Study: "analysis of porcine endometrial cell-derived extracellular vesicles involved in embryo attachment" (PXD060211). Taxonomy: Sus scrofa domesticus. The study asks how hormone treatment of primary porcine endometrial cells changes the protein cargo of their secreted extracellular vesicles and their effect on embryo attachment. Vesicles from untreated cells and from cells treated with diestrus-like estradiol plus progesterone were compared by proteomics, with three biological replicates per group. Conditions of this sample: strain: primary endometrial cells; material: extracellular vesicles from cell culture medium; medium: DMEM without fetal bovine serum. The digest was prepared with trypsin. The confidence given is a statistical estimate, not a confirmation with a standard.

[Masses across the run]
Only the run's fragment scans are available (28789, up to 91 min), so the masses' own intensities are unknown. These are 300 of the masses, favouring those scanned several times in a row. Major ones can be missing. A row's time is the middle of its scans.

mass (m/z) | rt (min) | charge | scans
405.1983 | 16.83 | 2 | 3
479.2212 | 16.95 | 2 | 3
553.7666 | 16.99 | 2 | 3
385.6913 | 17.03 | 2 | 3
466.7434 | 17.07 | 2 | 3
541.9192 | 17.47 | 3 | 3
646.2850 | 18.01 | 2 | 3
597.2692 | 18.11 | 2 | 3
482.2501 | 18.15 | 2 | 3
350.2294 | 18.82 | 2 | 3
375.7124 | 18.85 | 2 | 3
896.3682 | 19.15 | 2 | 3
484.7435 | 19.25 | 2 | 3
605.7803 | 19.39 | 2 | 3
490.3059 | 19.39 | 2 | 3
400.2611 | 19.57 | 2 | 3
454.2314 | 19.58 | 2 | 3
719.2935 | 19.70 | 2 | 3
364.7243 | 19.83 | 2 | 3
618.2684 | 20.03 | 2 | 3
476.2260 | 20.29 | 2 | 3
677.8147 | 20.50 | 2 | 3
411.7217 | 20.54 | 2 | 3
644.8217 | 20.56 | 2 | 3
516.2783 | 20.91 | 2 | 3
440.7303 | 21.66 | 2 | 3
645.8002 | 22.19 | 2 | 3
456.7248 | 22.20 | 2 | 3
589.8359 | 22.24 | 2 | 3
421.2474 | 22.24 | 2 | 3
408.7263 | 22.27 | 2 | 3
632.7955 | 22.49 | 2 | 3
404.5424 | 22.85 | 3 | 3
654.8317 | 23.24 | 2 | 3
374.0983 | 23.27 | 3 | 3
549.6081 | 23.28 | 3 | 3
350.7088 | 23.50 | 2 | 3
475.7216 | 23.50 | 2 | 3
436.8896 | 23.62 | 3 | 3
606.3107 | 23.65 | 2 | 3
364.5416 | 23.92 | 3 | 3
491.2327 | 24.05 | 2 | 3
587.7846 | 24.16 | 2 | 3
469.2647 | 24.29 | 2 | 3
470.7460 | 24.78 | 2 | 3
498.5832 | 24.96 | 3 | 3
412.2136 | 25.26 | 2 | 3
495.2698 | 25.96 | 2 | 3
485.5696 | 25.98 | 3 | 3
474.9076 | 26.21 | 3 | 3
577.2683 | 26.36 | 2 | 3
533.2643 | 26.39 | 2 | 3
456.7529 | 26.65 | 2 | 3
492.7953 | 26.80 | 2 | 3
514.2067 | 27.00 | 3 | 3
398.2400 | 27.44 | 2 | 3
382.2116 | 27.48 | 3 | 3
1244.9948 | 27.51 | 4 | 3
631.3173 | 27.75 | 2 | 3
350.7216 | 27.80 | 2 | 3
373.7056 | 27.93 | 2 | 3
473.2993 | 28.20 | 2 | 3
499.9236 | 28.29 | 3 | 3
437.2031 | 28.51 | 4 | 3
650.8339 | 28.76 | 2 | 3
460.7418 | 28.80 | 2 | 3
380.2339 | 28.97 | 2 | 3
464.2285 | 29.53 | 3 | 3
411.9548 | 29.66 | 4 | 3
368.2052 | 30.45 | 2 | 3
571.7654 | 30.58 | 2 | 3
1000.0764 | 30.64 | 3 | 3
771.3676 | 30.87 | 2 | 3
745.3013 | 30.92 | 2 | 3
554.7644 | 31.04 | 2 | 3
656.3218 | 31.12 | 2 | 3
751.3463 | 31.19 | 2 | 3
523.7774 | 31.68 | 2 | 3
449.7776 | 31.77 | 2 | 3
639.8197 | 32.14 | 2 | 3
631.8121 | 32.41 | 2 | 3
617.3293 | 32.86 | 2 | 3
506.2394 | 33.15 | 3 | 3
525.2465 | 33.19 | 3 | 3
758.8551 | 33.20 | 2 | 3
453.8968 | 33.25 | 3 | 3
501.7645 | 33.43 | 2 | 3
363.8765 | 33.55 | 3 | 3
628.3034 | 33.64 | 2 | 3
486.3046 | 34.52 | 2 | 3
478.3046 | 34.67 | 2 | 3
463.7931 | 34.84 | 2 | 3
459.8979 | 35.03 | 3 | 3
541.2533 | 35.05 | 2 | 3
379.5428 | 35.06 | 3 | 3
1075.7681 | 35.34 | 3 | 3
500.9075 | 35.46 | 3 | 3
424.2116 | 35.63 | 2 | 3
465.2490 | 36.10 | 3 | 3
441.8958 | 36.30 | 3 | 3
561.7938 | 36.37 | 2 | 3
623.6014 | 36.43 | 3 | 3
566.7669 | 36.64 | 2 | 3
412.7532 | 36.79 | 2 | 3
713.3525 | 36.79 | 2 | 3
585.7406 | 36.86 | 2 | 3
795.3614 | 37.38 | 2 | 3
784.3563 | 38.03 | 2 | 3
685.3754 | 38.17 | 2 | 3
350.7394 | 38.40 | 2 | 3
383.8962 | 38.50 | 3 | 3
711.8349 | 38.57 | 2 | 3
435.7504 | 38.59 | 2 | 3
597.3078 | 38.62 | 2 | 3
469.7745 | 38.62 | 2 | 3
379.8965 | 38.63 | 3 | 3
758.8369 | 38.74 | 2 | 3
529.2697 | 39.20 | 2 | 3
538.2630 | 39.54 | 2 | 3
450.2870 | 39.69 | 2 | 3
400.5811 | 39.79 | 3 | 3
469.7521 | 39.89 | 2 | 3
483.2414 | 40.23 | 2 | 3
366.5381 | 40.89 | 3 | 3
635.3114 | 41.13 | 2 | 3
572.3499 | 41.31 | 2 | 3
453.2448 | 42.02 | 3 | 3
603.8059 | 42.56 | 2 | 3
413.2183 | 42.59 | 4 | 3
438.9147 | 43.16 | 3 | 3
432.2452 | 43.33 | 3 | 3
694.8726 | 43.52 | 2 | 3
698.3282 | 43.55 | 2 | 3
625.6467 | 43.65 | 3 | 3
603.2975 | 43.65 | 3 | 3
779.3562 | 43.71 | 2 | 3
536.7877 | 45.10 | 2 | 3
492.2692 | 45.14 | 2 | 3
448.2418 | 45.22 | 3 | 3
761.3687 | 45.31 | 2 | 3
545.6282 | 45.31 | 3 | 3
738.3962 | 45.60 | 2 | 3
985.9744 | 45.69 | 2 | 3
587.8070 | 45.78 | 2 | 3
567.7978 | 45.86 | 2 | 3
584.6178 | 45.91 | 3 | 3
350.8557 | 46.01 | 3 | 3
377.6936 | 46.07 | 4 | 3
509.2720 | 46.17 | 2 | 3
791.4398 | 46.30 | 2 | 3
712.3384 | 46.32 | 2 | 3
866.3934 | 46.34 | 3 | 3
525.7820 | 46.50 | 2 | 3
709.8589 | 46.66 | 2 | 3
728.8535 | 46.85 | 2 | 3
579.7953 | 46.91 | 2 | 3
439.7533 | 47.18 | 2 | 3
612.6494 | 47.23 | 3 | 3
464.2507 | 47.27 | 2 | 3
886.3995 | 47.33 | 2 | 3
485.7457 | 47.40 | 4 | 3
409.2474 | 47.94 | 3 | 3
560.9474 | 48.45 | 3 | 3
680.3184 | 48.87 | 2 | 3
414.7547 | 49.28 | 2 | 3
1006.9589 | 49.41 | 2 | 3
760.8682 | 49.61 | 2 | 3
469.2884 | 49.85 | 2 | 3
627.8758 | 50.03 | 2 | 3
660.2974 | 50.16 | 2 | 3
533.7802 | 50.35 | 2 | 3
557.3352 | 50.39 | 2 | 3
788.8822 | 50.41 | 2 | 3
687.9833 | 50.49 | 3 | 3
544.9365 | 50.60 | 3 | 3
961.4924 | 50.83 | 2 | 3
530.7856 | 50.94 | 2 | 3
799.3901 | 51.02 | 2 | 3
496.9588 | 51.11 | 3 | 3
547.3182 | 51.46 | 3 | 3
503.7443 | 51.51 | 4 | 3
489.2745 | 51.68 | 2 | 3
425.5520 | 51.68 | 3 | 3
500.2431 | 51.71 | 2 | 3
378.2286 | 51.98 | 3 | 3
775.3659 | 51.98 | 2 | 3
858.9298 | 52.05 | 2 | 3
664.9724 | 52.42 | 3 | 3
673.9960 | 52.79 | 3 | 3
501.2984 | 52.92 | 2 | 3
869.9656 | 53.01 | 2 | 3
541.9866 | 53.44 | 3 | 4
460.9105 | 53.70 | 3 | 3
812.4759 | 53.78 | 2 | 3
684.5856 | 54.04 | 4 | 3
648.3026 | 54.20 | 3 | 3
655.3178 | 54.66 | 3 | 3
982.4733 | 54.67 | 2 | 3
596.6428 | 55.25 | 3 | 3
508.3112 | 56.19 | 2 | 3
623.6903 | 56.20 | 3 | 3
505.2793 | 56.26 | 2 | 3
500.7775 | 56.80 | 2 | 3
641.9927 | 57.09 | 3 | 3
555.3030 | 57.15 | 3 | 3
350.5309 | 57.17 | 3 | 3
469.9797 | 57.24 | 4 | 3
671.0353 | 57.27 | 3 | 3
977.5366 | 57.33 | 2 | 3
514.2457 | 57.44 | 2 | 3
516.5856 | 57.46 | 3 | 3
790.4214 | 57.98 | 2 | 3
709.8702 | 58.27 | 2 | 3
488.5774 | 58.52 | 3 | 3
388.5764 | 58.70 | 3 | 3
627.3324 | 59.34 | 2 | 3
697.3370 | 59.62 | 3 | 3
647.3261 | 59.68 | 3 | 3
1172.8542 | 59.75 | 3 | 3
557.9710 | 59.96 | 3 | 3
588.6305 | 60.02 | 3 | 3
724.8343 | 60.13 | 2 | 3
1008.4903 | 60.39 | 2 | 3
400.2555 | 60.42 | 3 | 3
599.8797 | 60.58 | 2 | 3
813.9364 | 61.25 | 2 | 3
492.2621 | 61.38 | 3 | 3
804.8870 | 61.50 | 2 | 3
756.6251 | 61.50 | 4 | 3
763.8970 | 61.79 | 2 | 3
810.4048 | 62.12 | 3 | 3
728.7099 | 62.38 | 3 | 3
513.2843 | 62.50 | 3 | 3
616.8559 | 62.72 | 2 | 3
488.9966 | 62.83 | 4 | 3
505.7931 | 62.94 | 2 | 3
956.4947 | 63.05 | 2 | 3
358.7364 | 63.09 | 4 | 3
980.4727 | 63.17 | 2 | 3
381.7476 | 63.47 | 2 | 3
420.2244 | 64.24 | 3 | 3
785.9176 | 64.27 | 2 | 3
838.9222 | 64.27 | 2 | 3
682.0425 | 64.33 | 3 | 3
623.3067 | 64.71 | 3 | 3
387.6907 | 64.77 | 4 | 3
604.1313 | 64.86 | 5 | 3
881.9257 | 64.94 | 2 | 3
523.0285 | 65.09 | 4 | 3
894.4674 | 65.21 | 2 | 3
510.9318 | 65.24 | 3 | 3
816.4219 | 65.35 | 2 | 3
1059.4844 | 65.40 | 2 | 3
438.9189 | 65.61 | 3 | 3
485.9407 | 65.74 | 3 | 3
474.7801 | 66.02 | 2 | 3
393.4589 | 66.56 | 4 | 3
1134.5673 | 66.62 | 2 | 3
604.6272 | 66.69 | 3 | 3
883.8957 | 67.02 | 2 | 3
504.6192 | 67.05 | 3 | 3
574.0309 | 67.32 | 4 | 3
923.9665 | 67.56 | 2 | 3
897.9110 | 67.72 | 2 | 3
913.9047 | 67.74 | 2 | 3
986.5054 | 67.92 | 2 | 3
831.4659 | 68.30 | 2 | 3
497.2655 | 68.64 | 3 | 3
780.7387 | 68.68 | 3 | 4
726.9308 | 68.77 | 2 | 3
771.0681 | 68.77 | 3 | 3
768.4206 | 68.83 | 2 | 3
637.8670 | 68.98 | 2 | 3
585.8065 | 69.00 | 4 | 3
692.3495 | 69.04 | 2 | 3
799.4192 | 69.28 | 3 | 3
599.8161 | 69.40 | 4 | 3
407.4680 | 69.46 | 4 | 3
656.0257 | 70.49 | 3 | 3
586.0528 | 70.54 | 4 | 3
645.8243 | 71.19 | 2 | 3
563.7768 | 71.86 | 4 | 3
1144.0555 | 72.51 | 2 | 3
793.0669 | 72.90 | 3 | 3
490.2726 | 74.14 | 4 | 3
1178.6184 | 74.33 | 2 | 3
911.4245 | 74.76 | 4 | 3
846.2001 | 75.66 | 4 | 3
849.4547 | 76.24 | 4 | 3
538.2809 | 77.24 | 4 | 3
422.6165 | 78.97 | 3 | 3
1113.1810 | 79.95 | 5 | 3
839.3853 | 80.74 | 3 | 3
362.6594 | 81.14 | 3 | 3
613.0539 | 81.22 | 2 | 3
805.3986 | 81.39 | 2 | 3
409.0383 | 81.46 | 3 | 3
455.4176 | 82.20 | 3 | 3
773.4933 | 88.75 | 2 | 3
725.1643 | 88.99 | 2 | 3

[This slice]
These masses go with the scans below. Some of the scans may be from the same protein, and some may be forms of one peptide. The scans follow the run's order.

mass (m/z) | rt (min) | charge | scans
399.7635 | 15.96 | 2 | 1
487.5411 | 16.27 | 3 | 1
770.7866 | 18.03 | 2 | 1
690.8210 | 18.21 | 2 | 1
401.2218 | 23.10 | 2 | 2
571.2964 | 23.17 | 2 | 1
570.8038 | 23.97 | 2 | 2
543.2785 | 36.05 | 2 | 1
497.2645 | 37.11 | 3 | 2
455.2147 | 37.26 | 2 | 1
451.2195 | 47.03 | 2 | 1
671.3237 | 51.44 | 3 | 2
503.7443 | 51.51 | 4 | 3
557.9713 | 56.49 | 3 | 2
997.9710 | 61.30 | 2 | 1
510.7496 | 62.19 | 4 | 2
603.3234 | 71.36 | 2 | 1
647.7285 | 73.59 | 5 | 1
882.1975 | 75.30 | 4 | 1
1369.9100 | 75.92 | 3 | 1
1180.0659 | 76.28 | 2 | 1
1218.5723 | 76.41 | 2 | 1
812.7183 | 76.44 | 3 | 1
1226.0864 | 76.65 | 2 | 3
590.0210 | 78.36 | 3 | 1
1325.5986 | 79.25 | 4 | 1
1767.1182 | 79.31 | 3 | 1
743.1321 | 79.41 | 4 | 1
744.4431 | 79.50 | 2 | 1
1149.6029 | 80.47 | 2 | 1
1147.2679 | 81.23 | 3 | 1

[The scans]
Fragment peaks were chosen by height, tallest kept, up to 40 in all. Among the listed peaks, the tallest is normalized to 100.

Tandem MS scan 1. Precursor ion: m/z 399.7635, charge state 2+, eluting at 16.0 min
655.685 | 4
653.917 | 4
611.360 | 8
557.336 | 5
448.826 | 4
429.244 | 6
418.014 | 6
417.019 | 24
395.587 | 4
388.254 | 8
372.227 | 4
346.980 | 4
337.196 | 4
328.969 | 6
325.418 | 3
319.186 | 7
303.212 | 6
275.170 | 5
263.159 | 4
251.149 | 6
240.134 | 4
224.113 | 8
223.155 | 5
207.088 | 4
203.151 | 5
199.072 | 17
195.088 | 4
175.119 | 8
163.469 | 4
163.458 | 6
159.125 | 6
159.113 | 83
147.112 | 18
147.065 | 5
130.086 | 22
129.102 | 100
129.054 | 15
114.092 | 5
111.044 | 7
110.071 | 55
First choice: KLKGPQK
P(correct): 90%
Source protein: 6-phosphogluconate dehydrogenase, decarboxylating (A0A8D0T0X3)
Peak assignments: 129.102 y1-H2O, 130.086 y1-NH3, 147.112 y1, 275.170 y2, 372.227 y3, 429.244 y4, 557.336 y5

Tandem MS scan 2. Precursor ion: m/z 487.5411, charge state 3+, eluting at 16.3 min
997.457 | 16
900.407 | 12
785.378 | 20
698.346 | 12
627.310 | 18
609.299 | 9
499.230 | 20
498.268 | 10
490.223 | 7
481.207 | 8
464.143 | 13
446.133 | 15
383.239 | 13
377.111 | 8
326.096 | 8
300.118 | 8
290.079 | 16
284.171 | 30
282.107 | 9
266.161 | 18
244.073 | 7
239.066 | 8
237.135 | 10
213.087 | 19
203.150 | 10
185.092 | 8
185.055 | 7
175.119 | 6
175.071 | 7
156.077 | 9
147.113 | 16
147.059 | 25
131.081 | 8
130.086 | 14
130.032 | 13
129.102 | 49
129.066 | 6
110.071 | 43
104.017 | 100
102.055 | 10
First choice: C[+71.0371]DSSPDSAEDVHK
P(correct): 90%
Source protein: Alpha-2-HS-glycoprotein (AHSG, P29700)
Peak assignments: 102.055 imm. E, 110.071 imm. H, 129.102 y1-H2O, 130.086 y1-NH3, 147.059 a1, 147.113 y1, 175.071 int(SS), 185.092 int(SP), 213.087 int(PD), 237.135 int(VH), 266.161 y2-H2O, 282.107 int(SPD-H2O), 284.171 y2, 290.079 b2, 300.118 int(SPD), 377.111 b3, 383.239 y3, 446.133 b4-H2O, 464.143 b4, 481.207 int(EDVH), 490.223 y9-H2O++, 498.268 y4, 499.230 y9++, 609.299 y5-H2O, 627.310 y5, 698.346 y6, 785.378 y7, 900.407 y8, 997.457 y9

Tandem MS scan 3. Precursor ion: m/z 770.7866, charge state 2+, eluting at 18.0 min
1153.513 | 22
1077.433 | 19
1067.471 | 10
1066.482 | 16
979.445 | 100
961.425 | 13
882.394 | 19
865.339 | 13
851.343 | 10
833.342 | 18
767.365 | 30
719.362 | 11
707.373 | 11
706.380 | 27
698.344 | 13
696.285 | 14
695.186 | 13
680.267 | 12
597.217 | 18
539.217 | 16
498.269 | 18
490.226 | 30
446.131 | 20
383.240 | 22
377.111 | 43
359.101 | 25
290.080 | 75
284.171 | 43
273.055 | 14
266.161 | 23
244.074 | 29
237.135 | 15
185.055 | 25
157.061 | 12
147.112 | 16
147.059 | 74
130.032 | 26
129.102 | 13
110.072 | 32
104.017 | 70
Compared with scan 2, this peptide measures about 79.96 Da heavier. Recurring here: that scan's b2, b3, y1, y2, y3, y4 and y6. Shifted by that mass, divided by the ion's charge: that scan's y7 to 865.339, y9 to 1077.433, y9++ to 539.217.
First choice: C[+71.0371]DSSPDS[+79.9663]AEDVHK
P(correct): 90%
Source protein: Alpha-2-HS-glycoprotein (AHSG, P29700)
Peak assignments: 110.072 imm. H, 129.102 y1-H2O, 147.059 a1, 147.112 y1, 237.135 int(VH), 266.161 y2-H2O, 284.171 y2, 290.080 b2, 359.101 b3-H2O, 377.111 b3, 383.240 y3, 446.131 b4-H2O, 490.226 y9-H3PO4++, 498.269 y4, 539.217 y9++, 695.186 int(PDS[+79.9663]AED), 698.344 y6, 767.365 y7-H3PO4, 865.339 y7, 882.394 y8-H3PO4, 979.445 y9-H3PO4, 1066.482 y10-H3PO4, 1077.433 y9, 1153.513 y11-H3PO4

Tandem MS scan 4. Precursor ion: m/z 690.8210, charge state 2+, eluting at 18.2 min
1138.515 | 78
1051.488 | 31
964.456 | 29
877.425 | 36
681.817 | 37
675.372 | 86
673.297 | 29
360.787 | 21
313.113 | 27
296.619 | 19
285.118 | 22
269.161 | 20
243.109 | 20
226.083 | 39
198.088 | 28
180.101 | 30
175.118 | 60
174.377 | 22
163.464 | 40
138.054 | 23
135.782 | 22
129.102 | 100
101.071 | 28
First choice: QNSSSSDSGGSIVR
P(correct): 90%
Source protein: Epidermal growth factor receptor kinase substrate 8 (EPS8, A0A4X1V8B5)
Peak assignments: 101.071 a1, 175.118 y1, 226.083 b2-NH3, 243.109 b2, 313.113 b3-NH3, 675.372 y7, 681.817 prec-H2O++, 877.425 y9, 964.456 y10, 1051.488 y11, 1138.515 y12

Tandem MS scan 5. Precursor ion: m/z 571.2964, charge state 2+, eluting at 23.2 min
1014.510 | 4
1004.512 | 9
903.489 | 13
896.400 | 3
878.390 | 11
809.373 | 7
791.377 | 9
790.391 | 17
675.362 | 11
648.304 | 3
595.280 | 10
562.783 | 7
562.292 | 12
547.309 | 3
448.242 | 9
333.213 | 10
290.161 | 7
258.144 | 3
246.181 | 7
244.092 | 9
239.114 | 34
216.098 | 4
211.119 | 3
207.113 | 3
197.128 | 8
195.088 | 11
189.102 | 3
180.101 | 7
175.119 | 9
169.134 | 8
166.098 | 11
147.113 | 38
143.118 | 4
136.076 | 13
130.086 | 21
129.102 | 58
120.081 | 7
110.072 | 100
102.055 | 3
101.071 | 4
First choice: HTLN(deam)QVDSVK
P(correct): 95%
Source protein: Alpha-2-HS-glycoprotein (AHSG, P29700)
Peak assignments: 101.071 imm. Q, 110.072 imm. H, 129.102 y1-H2O, 130.086 y1-NH3, 147.113 y1, 211.119 a2, 216.098 int(N(deam)Q-CO), 239.114 b2, 244.092 int(N(deam)Q), 246.181 y2, 333.213 y3, 448.242 y4, 547.309 y5, 562.292 prec-H2O++, 562.783 prec-NH3++, 595.280 b5, 675.362 y6, 790.391 y7, 791.377 b7-H2O, 809.373 b7, 878.390 b8-H2O, 896.400 b8, 903.489 y8, 1004.512 y9

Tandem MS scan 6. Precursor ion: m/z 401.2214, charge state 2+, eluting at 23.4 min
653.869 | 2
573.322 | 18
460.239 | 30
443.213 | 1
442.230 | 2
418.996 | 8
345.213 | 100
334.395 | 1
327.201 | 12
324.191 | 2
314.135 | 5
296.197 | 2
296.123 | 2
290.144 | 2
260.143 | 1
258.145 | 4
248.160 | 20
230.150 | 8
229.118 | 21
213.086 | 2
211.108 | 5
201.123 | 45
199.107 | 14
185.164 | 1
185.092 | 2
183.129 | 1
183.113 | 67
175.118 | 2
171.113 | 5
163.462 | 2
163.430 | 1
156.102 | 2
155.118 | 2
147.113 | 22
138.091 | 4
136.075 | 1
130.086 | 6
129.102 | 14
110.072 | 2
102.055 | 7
First choice: EVIDPTK
P(correct): 99%
Source protein: a variant or close relative of Alpha-2-HS-glycoprotein (AHSG, P29700)
Peak assignments: 102.055 a1, 129.102 y1-H2O, 130.086 y1-NH3, 147.113 y1, 171.113 int(PT-CO), 185.092 int(DP-CO), 199.107 int(PT), 201.123 a2, 211.108 b2-H2O, 213.086 int(DP), 229.118 b2, 230.150 y2-H2O, 248.160 y2, 296.123 int(DPT-H2O), 314.135 int(DPT), 324.191 b3-H2O, 327.201 y3-H2O, 345.213 y3, 442.230 y4-H2O, 443.213 y4-NH3, 460.239 y4, 573.322 y5

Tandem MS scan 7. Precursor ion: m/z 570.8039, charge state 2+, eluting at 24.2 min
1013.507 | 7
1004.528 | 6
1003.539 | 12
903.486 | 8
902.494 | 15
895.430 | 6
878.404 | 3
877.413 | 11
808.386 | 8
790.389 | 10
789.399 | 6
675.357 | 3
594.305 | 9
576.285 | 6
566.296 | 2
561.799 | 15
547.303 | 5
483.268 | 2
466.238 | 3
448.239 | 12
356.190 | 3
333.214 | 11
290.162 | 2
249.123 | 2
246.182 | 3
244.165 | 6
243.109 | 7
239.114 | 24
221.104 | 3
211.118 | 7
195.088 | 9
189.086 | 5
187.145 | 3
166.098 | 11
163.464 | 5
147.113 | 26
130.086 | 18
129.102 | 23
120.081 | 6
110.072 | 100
Relative to scan 5, the neutral mass is about 0.98 Da lighter. The peaks in common include scan 5's b2, y1, y2, y3, y4, y5 and y6. Shifted by that mass: scan 5's b5 to 594.305, b7 to 808.386, b8 to 895.430, y7 to 789.399, y8 to 902.494.
First choice: HTLNQVDSVK
P(correct): 99%
Source protein: Alpha-2-HS-glycoprotein (AHSG, P29700)
Peak assignments: 110.072 imm. H, 129.102 y1-H2O, 130.086 y1-NH3, 147.113 y1, 211.118 a2, 221.104 b2-H2O, 239.114 b2, 243.109 int(NQ), 246.182 y2, 333.214 y3, 356.190 int(LNQ), 448.239 y4, 466.238 b4, 547.303 y5, 561.799 prec-H2O++, 576.285 b5-H2O, 594.305 b5, 675.357 y6, 789.399 y7, 790.389 b7-H2O, 808.386 b7, 877.413 b8-H2O, 878.404 b8-NH3, 895.430 b8, 902.494 y8, 1003.539 y9

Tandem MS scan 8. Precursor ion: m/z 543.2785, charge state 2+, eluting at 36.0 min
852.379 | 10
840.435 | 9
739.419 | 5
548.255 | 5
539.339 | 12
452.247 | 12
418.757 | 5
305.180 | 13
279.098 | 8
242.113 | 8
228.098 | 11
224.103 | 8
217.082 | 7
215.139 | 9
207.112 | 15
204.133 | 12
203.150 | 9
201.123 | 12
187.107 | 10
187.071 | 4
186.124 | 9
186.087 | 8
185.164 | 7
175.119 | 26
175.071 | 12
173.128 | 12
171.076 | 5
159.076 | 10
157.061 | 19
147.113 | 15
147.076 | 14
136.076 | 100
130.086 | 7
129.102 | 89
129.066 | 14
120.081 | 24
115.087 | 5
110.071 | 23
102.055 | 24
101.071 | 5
First choice: SSATSSIFTGK
P(correct): 99%
Source protein: trans-L-3-hydroxyproline dehydratase (L3HYPDH, A0A8D1YMA9)
Peak assignments: 120.081 imm. F, 129.102 y1-H2O, 130.086 y1-NH3, 147.076 a2, 147.113 y1, 157.061 b2-H2O, 175.071 b2, 186.124 y2-H2O, 187.107 y2-NH3, 204.133 y2, 228.098 b3-H2O, 305.180 y3, 452.247 y4, 840.435 y8

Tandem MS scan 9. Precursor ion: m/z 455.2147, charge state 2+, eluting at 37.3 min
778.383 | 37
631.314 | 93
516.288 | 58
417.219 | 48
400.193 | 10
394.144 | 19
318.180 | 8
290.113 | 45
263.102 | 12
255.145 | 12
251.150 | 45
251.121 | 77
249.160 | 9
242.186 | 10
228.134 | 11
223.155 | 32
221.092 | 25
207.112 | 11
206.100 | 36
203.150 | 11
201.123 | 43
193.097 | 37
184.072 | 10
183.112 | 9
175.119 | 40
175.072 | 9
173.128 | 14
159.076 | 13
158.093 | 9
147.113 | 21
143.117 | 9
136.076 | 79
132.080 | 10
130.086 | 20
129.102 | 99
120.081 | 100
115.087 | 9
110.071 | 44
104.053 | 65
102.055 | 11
First choice: MFDVGGQR
P(correct): 99%
Source protein: Guanine nucleotide-binding protein G(s) subunit alpha (GNAS, P29797)
Peak assignments: 104.053 imm. M, 120.081 imm. F, 158.093 y1-NH3, 175.119 y1, 251.121 a2, 263.102 int(FD), 394.144 b3, 400.193 y4-NH3, 417.219 y4, 516.288 y5, 631.314 y6, 778.383 y7

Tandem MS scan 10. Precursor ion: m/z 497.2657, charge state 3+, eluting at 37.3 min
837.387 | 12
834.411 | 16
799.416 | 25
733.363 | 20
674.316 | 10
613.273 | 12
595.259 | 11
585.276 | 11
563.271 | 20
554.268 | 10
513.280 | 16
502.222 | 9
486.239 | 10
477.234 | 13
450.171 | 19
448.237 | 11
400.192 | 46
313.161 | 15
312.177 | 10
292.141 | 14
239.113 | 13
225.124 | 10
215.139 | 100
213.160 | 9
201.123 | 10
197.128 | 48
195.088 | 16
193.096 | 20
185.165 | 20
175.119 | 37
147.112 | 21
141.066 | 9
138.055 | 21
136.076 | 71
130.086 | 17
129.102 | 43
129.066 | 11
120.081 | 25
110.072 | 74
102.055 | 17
First choice: GYKHTLNQVDSVK selected as M+1
P(correct): 70%
Source protein: Alpha-2-HS-glycoprotein (AHSG, P29700), if the peptide is right
Peak assignments: 110.072 imm. H, 129.102 y1-H2O, 130.086 y1-NH3, 136.076 imm. Y, 147.112 y1, 193.096 a2, 448.237 y4, 486.239 b4

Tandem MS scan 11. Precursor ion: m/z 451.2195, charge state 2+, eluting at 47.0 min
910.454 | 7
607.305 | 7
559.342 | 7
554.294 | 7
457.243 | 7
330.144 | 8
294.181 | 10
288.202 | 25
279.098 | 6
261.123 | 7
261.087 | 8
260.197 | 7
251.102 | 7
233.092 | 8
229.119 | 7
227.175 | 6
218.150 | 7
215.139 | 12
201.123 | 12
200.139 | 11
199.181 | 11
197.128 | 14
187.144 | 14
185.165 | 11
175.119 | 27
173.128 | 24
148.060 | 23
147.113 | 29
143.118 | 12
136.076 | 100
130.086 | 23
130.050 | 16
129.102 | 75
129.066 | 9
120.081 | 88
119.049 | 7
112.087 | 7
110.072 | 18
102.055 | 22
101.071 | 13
First choice: unassigned

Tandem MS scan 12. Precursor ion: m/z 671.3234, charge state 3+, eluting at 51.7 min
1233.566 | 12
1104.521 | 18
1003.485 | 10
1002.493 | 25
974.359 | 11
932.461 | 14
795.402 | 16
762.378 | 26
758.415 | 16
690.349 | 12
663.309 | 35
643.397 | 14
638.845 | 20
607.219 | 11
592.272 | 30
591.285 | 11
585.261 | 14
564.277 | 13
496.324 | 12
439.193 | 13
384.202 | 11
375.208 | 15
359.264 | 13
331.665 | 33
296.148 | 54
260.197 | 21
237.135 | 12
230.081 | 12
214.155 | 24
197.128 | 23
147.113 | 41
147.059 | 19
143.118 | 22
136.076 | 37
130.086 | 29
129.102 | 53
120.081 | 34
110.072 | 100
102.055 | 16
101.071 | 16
First choice: QLTEHAVEGDC[+71.0371]DFHVLK
P(correct): 90%
Source protein: Alpha-2-HS-glycoprotein (AHSG, P29700)
Peak assignments: 101.071 a1, 102.055 imm. E, 110.072 imm. H, 120.081 imm. F, 129.102 y1-H2O, 130.086 y1-NH3, 147.113 y1, 214.155 a2, 237.135 int(HV), 260.197 y2, 296.148 b5-H2O++, 331.665 b6-H2O++, 359.264 y3, 384.202 int(FHV), 439.193 int(TEHA), 496.324 y4, 591.285 b5-H2O, 592.272 b5-NH3, 643.397 y5, 663.309 b6-NH3, 758.415 y6, 762.378 b7-NH3, 932.461 y7, 1104.521 y9, 1233.566 y10

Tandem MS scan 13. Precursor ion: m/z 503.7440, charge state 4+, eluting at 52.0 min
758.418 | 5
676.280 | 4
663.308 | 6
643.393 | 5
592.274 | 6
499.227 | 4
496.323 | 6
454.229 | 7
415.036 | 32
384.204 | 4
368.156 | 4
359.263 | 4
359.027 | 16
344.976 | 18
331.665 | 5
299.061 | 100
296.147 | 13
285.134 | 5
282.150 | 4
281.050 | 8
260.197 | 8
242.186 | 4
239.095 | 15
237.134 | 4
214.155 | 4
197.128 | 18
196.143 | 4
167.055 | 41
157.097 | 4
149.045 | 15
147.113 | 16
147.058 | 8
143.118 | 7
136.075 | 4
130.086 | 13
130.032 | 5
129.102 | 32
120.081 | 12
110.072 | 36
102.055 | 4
Same neutral mass as scan 12, in a different charge state and at about the same time. Shared peaks include that scan's y1, y2, y3, y4, y5 and y6.
First choice: QLTEHAVEGDC[+71.0371]DFHVLK
P(correct): 90%
Source protein: Alpha-2-HS-glycoprotein (AHSG, P29700)
Peak assignments: 102.055 imm. E, 110.072 imm. H, 120.081 imm. F, 129.102 y1-H2O, 130.086 y1-NH3, 147.113 y1, 214.155 a2, 242.186 y2-H2O, 260.197 y2, 296.147 b5-H2O++, 331.665 b6-H2O++, 359.263 y3, 368.156 int(TEH), 384.204 int(FHV), 454.229 b4-H2O, 496.323 y4, 499.227 int(DFHV), 592.274 b5-NH3, 643.393 y5, 663.308 b6-NH3, 676.280 b12-H2O++, 758.418 y6

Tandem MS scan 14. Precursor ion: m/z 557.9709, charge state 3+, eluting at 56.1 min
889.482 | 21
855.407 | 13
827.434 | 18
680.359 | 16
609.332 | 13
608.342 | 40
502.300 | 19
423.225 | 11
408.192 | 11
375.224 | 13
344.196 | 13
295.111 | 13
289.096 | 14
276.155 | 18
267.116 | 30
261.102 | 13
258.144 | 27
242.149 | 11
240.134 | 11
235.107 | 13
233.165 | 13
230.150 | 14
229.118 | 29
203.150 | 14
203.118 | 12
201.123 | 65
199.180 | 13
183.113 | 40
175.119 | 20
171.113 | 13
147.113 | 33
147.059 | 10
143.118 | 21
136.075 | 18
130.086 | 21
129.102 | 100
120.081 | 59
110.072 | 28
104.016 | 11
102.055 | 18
First choice: EVIDPTKC[+71.0371]NLLVEK
P(correct): 90%
Source protein: a variant or close relative of Alpha-2-HS-glycoprotein (AHSG, P29700)
Peak assignments: 102.055 a1, 129.102 y1-H2O, 130.086 y1-NH3, 147.113 y1, 201.123 a2, 229.118 b2, 258.144 y2-H2O, 276.155 y2, 375.224 y3, 608.342 y10++, 889.482 y7

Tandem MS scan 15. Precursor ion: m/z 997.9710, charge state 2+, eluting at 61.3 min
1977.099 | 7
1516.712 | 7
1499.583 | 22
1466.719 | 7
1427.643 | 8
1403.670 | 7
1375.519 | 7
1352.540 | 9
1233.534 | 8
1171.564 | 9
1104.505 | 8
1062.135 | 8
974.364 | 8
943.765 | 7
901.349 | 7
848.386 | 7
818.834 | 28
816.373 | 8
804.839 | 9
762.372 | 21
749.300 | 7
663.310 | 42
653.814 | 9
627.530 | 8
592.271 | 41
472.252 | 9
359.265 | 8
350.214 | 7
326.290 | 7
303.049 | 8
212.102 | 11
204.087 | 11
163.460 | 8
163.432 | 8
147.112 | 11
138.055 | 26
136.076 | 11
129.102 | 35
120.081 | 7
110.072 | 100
Relative to scan 12, this peptide measures about 17.02 Da lighter. Recurring here: that scan's y1, y3 and y9.
First choice: [-17.0265]-QLTEHAVEGDC[+71.0371]DFHVLK
P(correct): 90%
Source protein: Alpha-2-HS-glycoprotein (AHSG, P29700)
Peak assignments: 110.072 imm. H, 120.081 imm. F, 129.102 y1-H2O, 147.112 y1, 359.265 y3, 592.271 b5, 663.310 b6, 762.372 b7, 818.834 b14++, 1104.505 y9, 1233.534 y10, 1352.540 b12, 1403.670 y12, 1499.583 b13

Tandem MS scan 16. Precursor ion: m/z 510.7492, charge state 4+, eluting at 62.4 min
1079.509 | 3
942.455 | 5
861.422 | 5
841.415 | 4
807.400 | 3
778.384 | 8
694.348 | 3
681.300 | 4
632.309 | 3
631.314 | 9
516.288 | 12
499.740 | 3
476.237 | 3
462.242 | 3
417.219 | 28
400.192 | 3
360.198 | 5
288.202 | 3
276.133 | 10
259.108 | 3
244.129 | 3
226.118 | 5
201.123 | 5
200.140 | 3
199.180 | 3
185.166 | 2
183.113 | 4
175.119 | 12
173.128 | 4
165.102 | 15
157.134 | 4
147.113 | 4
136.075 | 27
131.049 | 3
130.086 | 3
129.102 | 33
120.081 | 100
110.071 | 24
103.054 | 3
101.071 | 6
Compared with scan 9, the neutral mass is about 1130.55 Da heavier. Shared peaks include that scan's y1, y4, y5, y6 and y7.
First choice: FQVDKVNFHM(ox)FDVGGQR
P(correct): 90%
Source protein: Guanine nucleotide-binding protein G(s) subunit alpha (GNAS, P29797)
Peak assignments: 101.071 imm. Q, 110.071 imm. H, 120.081 imm. F, 175.119 y1, 244.129 int(DK), 259.108 b2-NH3, 276.133 b2, 360.198 y3, 400.192 y4-NH3, 417.219 y4, 516.288 y5, 631.314 y6, 778.384 y7, 861.422 y8-CH4SO

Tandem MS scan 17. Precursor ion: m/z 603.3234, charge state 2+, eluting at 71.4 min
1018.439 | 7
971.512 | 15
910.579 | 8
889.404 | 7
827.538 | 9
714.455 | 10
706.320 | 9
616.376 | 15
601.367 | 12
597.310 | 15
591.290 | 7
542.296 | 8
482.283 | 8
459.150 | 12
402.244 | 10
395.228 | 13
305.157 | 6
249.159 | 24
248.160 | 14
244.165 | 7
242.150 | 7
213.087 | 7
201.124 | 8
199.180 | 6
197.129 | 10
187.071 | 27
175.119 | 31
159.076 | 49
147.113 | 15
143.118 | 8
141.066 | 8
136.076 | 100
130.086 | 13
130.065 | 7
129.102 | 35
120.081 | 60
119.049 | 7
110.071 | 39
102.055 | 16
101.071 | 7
First choice: GC[+71.0371]M[+15.9949]LIELALR
P(correct): 90%
Source protein: Golgi phosphoprotein 3 (GOLPH3, M3V855)
Peak assignments: 102.055 imm. E, 175.119 y1, 601.367 y5, 714.455 y6, 827.538 y7

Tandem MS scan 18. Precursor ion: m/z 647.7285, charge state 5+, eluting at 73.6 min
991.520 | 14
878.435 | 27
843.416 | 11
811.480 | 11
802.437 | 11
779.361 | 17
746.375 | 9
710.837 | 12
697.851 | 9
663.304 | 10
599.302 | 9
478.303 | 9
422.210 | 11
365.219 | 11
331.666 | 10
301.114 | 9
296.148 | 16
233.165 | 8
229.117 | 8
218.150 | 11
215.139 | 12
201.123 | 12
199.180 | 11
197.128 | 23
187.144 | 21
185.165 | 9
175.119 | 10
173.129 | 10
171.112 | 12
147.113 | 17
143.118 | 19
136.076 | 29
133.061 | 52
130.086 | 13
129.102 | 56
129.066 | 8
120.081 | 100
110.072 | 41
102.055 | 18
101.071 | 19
First choice: QLTEHAVEGDC[+71.0371]DFHVLKQDGQFSVLFAK selected as M+2
P(correct): 55%
Source protein: Alpha-2-HS-glycoprotein (AHSG, P29700), if the peptide is right
Peak assignments: 101.071 a1, 102.055 imm. E, 110.072 imm. H, 120.081 imm. F, 129.102 y1-H2O, 130.086 y1-NH3, 147.113 y1, 201.123 y2-NH3, 218.150 y2, 296.148 b5-H2O++, 301.114 int(QDG), 331.666 b6-H2O++, 365.219 y3, 478.303 y4, 663.304 b6-NH3

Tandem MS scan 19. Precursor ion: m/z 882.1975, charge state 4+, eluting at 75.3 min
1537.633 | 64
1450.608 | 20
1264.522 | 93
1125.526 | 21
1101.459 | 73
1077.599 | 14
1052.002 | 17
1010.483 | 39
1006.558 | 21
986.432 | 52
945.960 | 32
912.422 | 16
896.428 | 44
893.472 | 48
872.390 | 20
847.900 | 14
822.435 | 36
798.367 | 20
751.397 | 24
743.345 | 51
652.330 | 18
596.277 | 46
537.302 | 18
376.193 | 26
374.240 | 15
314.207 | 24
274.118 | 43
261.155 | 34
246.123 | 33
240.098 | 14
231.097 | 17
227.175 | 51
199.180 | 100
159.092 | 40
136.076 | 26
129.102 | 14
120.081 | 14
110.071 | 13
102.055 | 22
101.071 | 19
First choice: VPHGPILGYREPAC[+71.0371]DDVETEQAALAAVDYINK
P(correct): 90%
Source protein: Alpha-2-HS-glycoprotein (AHSG, P29700)
Peak assignments: 101.071 imm. Q, 102.055 imm. E, 110.071 imm. H, 129.102 y1-H2O, 136.076 imm. Y, 261.155 y2, 374.240 y3, 537.302 y4, 652.330 y5, 751.397 y6, 822.435 y7, 893.472 y8, 896.428 b16++, 945.960 b17++, 1006.558 y9, 1010.483 b18++, 1052.002 b19-H2O++, 1077.599 y10, 1125.526 b20++

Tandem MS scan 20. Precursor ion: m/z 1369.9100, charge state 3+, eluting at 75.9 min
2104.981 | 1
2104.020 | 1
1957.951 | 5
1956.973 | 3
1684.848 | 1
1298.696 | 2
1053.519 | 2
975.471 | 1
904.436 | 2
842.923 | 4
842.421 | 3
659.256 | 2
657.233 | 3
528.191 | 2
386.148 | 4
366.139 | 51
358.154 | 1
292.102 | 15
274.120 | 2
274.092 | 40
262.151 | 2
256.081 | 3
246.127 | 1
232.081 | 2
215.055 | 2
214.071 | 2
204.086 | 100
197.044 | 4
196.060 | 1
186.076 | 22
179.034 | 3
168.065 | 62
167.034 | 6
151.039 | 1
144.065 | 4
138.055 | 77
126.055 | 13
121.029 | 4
First choice: unassigned

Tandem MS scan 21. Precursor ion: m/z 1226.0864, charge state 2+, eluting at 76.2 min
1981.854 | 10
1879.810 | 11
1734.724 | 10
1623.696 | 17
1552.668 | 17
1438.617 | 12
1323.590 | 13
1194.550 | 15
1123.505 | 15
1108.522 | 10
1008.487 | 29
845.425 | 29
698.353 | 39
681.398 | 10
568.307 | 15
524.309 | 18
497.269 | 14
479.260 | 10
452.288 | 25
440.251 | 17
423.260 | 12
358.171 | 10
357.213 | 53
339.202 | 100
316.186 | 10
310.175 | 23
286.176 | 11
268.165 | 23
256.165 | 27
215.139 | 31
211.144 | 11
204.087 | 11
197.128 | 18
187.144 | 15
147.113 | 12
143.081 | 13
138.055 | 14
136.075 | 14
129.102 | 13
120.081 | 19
First choice: AALTITGAQANDEADYFC[+71.0371]TLYK selected as M+1
P(correct): 90%
Source protein: a variant or close relative of Ig-like domain-containing protein (A0A8D0YX64)
Peak assignments: 120.081 imm. F, 129.102 y1-H2O, 136.075 imm. Y, 143.081 b2, 147.113 y1, 187.144 int(LT-CO), 197.128 int(LT-H2O), 215.139 int(LT), 256.165 b3, 268.165 int(ALT-H2O), 286.176 int(ALT), 310.175 y2, 316.186 int(TIT), 339.202 b4-H2O, 357.213 b4, 358.171 int(TGAQ), 423.260 y3, 452.288 b5-H2O, 524.309 y4, 681.398 b8-H2O, 698.353 y5, 845.425 y6, 1008.487 y7, 1123.505 y8, 1194.550 y9, 1323.590 y10, 1438.617 y11, 1552.668 y12, 1623.696 y13, 1734.724 y14-NH3, 1879.810 y16

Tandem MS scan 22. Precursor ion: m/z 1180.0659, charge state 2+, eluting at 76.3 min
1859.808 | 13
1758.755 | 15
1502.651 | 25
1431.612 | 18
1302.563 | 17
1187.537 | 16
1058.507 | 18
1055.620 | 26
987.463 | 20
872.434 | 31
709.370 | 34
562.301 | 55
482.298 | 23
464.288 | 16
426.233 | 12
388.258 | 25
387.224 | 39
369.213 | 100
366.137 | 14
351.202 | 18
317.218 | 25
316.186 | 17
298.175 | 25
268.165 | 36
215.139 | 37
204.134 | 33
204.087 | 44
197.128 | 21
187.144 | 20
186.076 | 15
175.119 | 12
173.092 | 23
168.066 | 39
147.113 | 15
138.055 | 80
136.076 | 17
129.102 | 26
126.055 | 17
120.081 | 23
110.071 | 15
First choice: ATLTITGAQAEDEADYFC[+71.0371]ALGK
P(correct): 90%
Source protein: a variant or close relative of Ig-like domain-containing protein (A0A8D0YX64)
Peak assignments: 120.081 imm. F, 129.102 y1-H2O, 136.076 imm. Y, 147.113 y1, 173.092 b2, 187.144 int(TL-CO), 197.128 int(TL-H2O), 204.134 y2, 215.139 int(TL), 268.165 b3-H2O, 298.175 int(TLT-H2O), 316.186 int(TLT), 317.218 y3, 369.213 b4-H2O, 387.224 b4, 388.258 y4, 482.298 b5-H2O, 562.301 y5, 709.370 y6, 872.434 y7, 987.463 y8, 1058.507 y9, 1187.537 y10, 1302.563 y11, 1431.612 y12, 1502.651 y13, 1758.755 y16, 1859.808 y17

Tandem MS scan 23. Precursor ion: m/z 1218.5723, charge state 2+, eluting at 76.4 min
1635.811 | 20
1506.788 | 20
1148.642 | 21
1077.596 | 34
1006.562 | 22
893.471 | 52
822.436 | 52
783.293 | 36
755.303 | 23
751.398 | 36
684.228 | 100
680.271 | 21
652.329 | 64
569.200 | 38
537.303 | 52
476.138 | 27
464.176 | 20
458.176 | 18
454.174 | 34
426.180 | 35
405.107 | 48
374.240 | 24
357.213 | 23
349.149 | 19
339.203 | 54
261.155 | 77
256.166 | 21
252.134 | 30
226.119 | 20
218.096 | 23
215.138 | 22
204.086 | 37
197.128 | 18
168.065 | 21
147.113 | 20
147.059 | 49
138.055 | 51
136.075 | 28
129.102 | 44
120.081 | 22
Relative to scan 19, the neutral mass is about 1089.63 Da lighter. Shared peaks include that scan's y3, y4, y5, y6, y7, y8, y9 and y10.
First choice: EPAC[+71.0371]DDVETEQAALAAVDYINK
P(correct): 90%
Source protein: Alpha-2-HS-glycoprotein (AHSG, P29700)
Peak assignments: 129.102 y1-H2O, 136.075 imm. Y, 147.113 y1, 256.166 int(AAL), 261.155 y2, 357.213 y3-NH3, 374.240 y3, 405.107 int(C[+71.0371]DD), 454.174 b4-H2O, 537.303 y4, 569.200 b5-H2O, 652.329 y5, 684.228 b6-H2O, 751.398 y6, 783.293 b7-H2O, 822.436 y7, 893.471 y8, 1006.562 y9, 1077.596 y10, 1148.642 y11, 1506.788 y14, 1635.811 y15

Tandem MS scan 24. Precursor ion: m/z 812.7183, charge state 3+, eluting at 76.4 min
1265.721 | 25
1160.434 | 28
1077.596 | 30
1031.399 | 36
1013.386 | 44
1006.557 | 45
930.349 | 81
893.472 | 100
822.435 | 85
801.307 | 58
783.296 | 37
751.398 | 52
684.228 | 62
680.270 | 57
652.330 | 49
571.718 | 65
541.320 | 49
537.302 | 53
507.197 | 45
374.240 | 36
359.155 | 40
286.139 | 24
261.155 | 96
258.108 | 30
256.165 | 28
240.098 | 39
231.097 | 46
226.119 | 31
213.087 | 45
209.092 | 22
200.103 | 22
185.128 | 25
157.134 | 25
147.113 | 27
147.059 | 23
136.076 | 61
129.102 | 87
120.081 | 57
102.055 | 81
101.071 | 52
The same neutral mass as scan 23, at another charge and at about the same time. Shared peaks include that scan's y3, y4, y5, y6, y7, y8, y9 and y10.
First choice: EPAC[+71.0371]DDVETEQAALAAVDYINK
P(correct): 90%
Source protein: Alpha-2-HS-glycoprotein (AHSG, P29700)
Peak assignments: 101.071 imm. Q, 102.055 a1, 129.102 y1-H2O, 136.076 imm. Y, 147.113 y1, 157.134 int(AL-CO), 185.128 int(AL), 200.103 int(QA), 209.092 b2-H2O, 213.087 int(ET-H2O), 231.097 int(ET), 240.098 int(EQ-H2O), 256.165 int(AAL), 258.108 int(EQ), 261.155 y2, 286.139 int(AVD), 359.155 int(TEQ), 374.240 y3, 537.302 y4, 652.330 y5, 684.228 b6-H2O, 751.398 y6, 783.296 b7-H2O, 801.307 b7, 822.435 y7, 893.472 y8, 930.349 b8, 1006.557 y9, 1013.386 b9-H2O, 1031.399 b9, 1077.596 y10, 1160.434 b10

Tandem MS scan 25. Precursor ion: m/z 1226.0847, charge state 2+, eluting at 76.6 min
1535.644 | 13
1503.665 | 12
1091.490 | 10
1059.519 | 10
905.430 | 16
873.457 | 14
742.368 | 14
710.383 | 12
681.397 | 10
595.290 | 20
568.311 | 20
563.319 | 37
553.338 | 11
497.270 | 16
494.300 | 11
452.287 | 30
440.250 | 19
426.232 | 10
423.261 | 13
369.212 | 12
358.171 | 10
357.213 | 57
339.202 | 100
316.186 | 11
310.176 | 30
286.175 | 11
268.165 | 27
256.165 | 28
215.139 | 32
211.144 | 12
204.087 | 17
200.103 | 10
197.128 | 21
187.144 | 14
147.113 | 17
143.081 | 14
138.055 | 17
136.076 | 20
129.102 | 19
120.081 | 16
First choice: AALTITGAQANDEADYFC[+71.0371]TLYK selected as M+1
P(correct): 85%
Source protein: a variant or close relative of Ig-like domain-containing protein (A0A8D0YX64)
Peak assignments: 120.081 imm. F, 129.102 y1-H2O, 136.076 imm. Y, 143.081 b2, 147.113 y1, 187.144 int(LT-CO), 197.128 int(LT-H2O), 200.103 int(AQ), 215.139 int(LT), 256.165 b3, 268.165 int(ALT-H2O), 286.175 int(ALT), 310.176 y2, 316.186 int(TIT), 339.202 b4-H2O, 357.213 b4, 358.171 int(TGAQ), 423.261 y3, 452.287 b5-H2O, 553.338 b6-H2O, 681.397 b8-H2O, 1535.644 y12-NH3

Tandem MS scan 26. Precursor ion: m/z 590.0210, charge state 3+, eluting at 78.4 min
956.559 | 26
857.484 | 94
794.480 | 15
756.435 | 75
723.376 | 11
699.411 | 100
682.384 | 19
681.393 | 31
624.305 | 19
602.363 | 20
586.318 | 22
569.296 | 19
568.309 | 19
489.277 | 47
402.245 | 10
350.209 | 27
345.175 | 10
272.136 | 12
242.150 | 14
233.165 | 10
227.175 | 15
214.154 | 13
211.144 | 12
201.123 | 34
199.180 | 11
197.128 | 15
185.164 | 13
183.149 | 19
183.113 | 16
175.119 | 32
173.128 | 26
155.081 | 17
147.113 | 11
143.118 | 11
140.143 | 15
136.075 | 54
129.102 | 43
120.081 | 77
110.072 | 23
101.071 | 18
First choice: QLSSGLLLVTGPLSLNR
P(correct): 90%
Source protein: Large ribosomal subunit protein eL6 (RPL6, Q2YGT9)
Peak assignments: 101.071 a1, 155.081 int(GP), 173.128 int(LS-CO), 175.119 y1, 183.113 int(LS-H2O), 183.149 int(PL-CO), 199.180 int(LL-CO), 201.123 int(LS), 211.144 int(PL), 214.154 a2, 227.175 int(LL), 242.150 b2, 272.136 y2-NH3, 345.175 int(LSSG), 350.209 y6++, 402.245 y3, 489.277 y4, 568.309 b6-H2O, 569.296 b6-NH3, 586.318 b6, 602.363 y5, 681.393 b7-H2O, 682.384 b7-NH3, 699.411 b7, 756.435 y7, 794.480 b8-H2O, 857.484 y8, 956.559 y9

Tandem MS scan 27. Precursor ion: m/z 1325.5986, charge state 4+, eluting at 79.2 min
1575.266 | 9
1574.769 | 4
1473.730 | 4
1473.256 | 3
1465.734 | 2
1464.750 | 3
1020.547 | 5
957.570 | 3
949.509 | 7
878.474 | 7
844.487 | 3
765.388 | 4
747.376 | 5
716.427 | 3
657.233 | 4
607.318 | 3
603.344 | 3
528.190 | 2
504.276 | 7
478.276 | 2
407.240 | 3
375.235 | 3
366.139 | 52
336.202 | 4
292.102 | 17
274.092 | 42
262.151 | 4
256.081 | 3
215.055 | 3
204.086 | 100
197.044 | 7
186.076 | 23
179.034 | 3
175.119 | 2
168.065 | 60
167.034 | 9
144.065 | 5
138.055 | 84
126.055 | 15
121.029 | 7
First choice: no peptide assigned

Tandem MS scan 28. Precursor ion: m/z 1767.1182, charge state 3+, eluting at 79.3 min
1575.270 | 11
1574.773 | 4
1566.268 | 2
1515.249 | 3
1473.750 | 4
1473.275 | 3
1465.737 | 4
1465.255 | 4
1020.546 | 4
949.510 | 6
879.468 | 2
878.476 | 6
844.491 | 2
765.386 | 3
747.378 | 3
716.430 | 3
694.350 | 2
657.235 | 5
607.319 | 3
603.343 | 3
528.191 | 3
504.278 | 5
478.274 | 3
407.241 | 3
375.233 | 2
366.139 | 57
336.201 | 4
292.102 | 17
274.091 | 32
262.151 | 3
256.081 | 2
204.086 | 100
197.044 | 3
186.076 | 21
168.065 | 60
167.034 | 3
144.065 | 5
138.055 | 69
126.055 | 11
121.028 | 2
First choice: VVHAAESALAAFNAQSNGSYLQLVEISR carrying about 2353 Da of N-glycan of unsettled composition, taking the precursor as the M+1 isotope peak
P(correct): 90%
Source protein: Alpha-2-HS-glycoprotein (AHSG, P29700)
Peak assignments: 138.055 HexNAc fragment, 144.065 HexNAc fragment, 168.065 HexNAc-2H2O, 186.076 HexNAc-H2O, 204.086 HexNAc, 262.151 y2, 336.201 b3, 366.139 HexHexNAc, 375.233 y3, 407.241 b4, 478.274 b5, 504.278 y4, 528.191 Hex2HexNAc, 603.343 y5, 607.319 b6, 694.350 b7, 716.430 y6, 747.378 b8-H2O, 765.386 b8, 844.491 y7, 878.476 b9, 949.510 b10, 1020.546 b11, 1473.275 Y0++, 1574.773 Y1++, 1575.270 Y1++ isotope

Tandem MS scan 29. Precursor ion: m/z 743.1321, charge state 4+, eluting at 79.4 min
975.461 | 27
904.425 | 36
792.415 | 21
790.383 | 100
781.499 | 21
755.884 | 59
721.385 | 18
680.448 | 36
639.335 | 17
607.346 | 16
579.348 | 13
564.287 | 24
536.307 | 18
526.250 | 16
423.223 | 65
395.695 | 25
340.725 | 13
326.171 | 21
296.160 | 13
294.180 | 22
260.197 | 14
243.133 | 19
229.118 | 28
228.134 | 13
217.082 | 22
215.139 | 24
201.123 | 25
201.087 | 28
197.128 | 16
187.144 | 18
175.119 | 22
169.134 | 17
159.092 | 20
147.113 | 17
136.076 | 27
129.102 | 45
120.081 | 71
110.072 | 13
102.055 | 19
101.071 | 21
First choice: EAIETIVAAM(ox)SNLVPPVELANPENQFR selected as M+1
P(correct): 70%
Other possibilities: EAIETIVAAM(ox)SN(deam)LVPPVELANPENQFR (15%)
Deamidation and a 13C precursor both add about 1 Da.
Source protein: Guanine nucleotide-binding protein G(s) subunit alpha (GNAS, P29797)
Peak assignments for the first candidate: 101.071 imm. Q, 102.055 a1, 120.081 imm. F, 169.134 int(VP-CO), 175.119 y1, 187.144 int(TI-CO), 197.128 int(VP), 201.087 b2, 201.123 int(VE-CO), 215.139 int(TI), 228.134 int(NL), 229.118 int(VE), 243.133 int(IE), 294.180 int(VPP), 296.160 b3-H2O, 326.171 int(PVE), 395.695 y6++, 423.223 int(PPVE), 526.250 b5-H2O, 536.307 int(PPVEL), 564.287 y4, 607.346 int(PPVELA), 639.335 b6-H2O, 755.884 y13++, 790.383 y6, 904.425 y7, 975.461 y8

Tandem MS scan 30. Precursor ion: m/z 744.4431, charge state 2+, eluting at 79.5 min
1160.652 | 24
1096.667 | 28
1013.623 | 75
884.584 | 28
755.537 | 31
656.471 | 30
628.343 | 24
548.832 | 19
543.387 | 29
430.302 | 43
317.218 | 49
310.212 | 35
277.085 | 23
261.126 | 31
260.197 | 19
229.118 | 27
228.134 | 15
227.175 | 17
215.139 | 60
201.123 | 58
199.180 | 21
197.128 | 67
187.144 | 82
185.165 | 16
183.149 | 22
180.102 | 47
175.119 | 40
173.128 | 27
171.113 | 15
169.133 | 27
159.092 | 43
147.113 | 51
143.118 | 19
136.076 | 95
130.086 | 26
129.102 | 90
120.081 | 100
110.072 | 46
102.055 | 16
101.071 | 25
First choice: LTLM(ox)EEVLLLGLK
P(correct): 99%
Source protein: Golgi phosphoprotein 3 (GOLPH3, M3V855)
Peak assignments: 102.055 imm. E, 129.102 y1-H2O, 130.086 y1-NH3, 143.118 int(LG-CO), 147.113 y1, 171.113 int(LG), 187.144 a2, 197.128 b2-H2O, 199.180 int(LL-CO), 201.123 int(EV-CO), 215.139 b2, 227.175 int(LL), 229.118 int(EV), 260.197 y2, 261.126 int(LM(ox)), 277.085 int(M(ox)E), 310.212 b3-H2O, 317.218 y3, 430.302 y4, 543.387 y5, 656.471 y6, 755.537 y7, 884.584 y8, 1013.623 y9, 1096.667 y10-CH4SO, 1160.652 y10

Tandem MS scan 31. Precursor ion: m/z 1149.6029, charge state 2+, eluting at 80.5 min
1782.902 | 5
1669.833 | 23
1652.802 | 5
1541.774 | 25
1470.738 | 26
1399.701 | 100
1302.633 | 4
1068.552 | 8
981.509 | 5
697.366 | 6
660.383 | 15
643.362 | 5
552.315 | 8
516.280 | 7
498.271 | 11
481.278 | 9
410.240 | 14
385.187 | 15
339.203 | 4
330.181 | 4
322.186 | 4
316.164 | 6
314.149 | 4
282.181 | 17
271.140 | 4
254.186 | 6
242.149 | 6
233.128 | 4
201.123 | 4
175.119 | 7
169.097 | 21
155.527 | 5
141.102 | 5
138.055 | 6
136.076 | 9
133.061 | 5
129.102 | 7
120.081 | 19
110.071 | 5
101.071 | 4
First choice: ISFPAIQAAPSFSSSFPQIFR
P(correct): 99%
Source protein: Tryptophan--tRNA ligase, cytoplasmic (WARS1, A0A4X1TN96)
Peak assignments: 101.071 imm. Q, 120.081 imm. F, 141.102 int(PA-CO), 169.097 int(PA), 175.119 y1, 201.123 b2, 242.149 int(IQ), 271.140 int(QAA), 282.181 int(PAI), 316.164 int(FPA), 322.186 y2, 330.181 b3-H2O, 339.203 int(PQI), 410.240 int(PAIQ), 481.278 int(PAIQA), 498.271 b5-H2O, 516.280 b5, 552.315 int(PAIQAA), 643.362 y5-NH3, 660.383 y5, 981.509 y8, 1068.552 y9, 1399.701 y12, 1470.738 y13, 1541.774 y14, 1652.802 y15-NH3, 1669.833 y15, 1782.902 y16

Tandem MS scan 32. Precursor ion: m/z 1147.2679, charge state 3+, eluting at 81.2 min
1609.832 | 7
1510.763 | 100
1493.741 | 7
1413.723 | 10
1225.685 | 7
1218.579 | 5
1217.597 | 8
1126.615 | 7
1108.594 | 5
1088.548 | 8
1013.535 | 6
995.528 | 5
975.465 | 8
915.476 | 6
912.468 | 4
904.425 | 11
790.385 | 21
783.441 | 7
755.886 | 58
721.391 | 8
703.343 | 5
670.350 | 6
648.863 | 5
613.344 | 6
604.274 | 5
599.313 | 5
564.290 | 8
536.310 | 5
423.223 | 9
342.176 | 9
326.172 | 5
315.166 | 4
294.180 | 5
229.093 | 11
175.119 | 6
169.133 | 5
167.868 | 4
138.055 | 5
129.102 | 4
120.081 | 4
First choice: NNLKEAIETIVAAM(ox)SNLVPPVELANPENQFR selected as M+2
P(correct): 85%
Other possibilities: NNLKEAIETIVAAM(ox)SN(deam)LVPPVELANPENQFR selected as M+1 (15%)
Deamidation and a 13C precursor both add about 1 Da.
Source protein: Guanine nucleotide-binding protein G(s) subunit alpha (GNAS, P29797)
Peak assignments for the first candidate: 120.081 imm. F, 175.119 y1, 229.093 b2, 294.180 int(VPP), 315.166 int(SNL), 326.172 int(PVE), 342.176 b3, 423.223 int(PPVE), 536.310 int(PPVEL), 564.290 y4, 599.313 b5, 613.344 b11++, 648.863 b12++, 670.350 b6, 755.886 y13++, 783.441 b7, 790.385 y6, 904.425 y7, 912.468 b8, 975.465 y8, 995.528 b9-H2O, 1013.535 b9, 1088.548 y9, 1108.594 b10-H2O, 1126.615 b10, 1217.597 y10, 1225.685 b11, 1413.723 y12, 1493.741 y13-NH3, 1510.763 y13, 1609.832 y14

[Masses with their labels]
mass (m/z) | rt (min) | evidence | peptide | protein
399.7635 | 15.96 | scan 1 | KLKGPQK | 6-phosphogluconate dehydrogenase, decarboxylating (A0A8D0T0X3)
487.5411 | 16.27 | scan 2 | C[+71.0371]DSSPDSAEDVHK | AHSG
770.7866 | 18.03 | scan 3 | C[+71.0371]DSSPDS[+79.9663]AEDVHK | AHSG
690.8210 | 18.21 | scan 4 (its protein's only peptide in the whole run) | QNSSSSDSGGSIVR | EPS8 (rests on one peptide)
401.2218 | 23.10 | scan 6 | EVIDPTK | a variant or close relative of AHSG
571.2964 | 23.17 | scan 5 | HTLN(deam)QVDSVK | AHSG
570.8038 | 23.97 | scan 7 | HTLNQVDSVK | AHSG
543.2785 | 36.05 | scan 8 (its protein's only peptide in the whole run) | SSATSSIFTGK | L3HYPDH (rests on one peptide)
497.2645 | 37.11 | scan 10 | GYKHTLNQVDSVK selected as M+1 (uncertain) | AHSG, if the peptide is right
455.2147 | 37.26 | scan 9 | MFDVGGQR | GNAS
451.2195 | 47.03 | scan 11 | unknown | -
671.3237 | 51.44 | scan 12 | QLTEHAVEGDC[+71.0371]DFHVLK | AHSG
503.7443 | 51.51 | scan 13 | QLTEHAVEGDC[+71.0371]DFHVLK | AHSG
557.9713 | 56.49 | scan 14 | EVIDPTKC[+71.0371]NLLVEK | a variant or close relative of AHSG
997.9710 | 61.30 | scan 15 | [-17.0265]-QLTEHAVEGDC[+71.0371]DFHVLK | AHSG
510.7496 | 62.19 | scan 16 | FQVDKVNFHM(ox)FDVGGQR | GNAS
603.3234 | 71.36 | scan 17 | GC[+71.0371]M[+15.9949]LIELALR | GOLPH3
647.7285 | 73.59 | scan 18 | QLTEHAVEGDC[+71.0371]DFHVLKQDGQFSVLFAK selected as M+2 (uncertain) | AHSG, if the peptide is right
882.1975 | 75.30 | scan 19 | VPHGPILGYREPAC[+71.0371]DDVETEQAALAAVDYINK | AHSG
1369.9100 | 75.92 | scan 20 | unknown | -
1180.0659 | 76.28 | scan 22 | ATLTITGAQAEDEADYFC[+71.0371]ALGK | a variant or close relative of Ig-like domain-containing protein (A0A8D0YX64)
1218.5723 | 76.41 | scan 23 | EPAC[+71.0371]DDVETEQAALAAVDYINK | AHSG
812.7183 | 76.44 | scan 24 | EPAC[+71.0371]DDVETEQAALAAVDYINK | AHSG
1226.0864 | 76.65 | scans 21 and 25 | AALTITGAQANDEADYFC[+71.0371]TLYK selected as M+1 | a variant or close relative of Ig-like domain-containing protein (A0A8D0YX64)
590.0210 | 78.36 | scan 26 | QLSSGLLLVTGPLSLNR | RPL6
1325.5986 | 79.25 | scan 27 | unknown | -
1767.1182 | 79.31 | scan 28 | VVHAAESALAAFNAQSNGSYLQLVEISR carrying about 2353 Da of N-glycan of unsettled composition, taking the precursor as the M+1 isotope peak | AHSG
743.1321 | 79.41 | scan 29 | EAIETIVAAM(ox)SNLVPPVELANPENQFR selected as M+1 (uncertain) | GNAS
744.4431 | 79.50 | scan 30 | LTLM(ox)EEVLLLGLK | GOLPH3
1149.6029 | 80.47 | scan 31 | ISFPAIQAAPSFSSSFPQIFR | WARS1
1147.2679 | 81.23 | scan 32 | NNLKEAIETIVAAM(ox)SNLVPPVELANPENQFR selected as M+2 | GNAS

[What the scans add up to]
- Scans 2, 3, 5, 6, 7, 12, 13, 14, 15, 19, 23, 24 and 28: 8 peptides of Alpha-2-HS-glycoprotein (AHSG, P29700) or of its close relatives. Scans 10 and 18 may belong here too.
- Scans 9, 16, 29 and 32: 4 peptides of Guanine nucleotide-binding protein G(s) subunit alpha (GNAS, P29797). These scans cover residues 82-112 and 197-213 of its 397 residues.
- Scans 17 and 30: 2 peptides of Golgi phosphoprotein 3 (GOLPH3, M3V855). These scans cover residues 60-72 and 91-100 of its 298 residues.
- Scans 21, 22 and 25: 2 peptides of Ig-like domain-containing protein (A0A8D0YX64) or of its close relatives.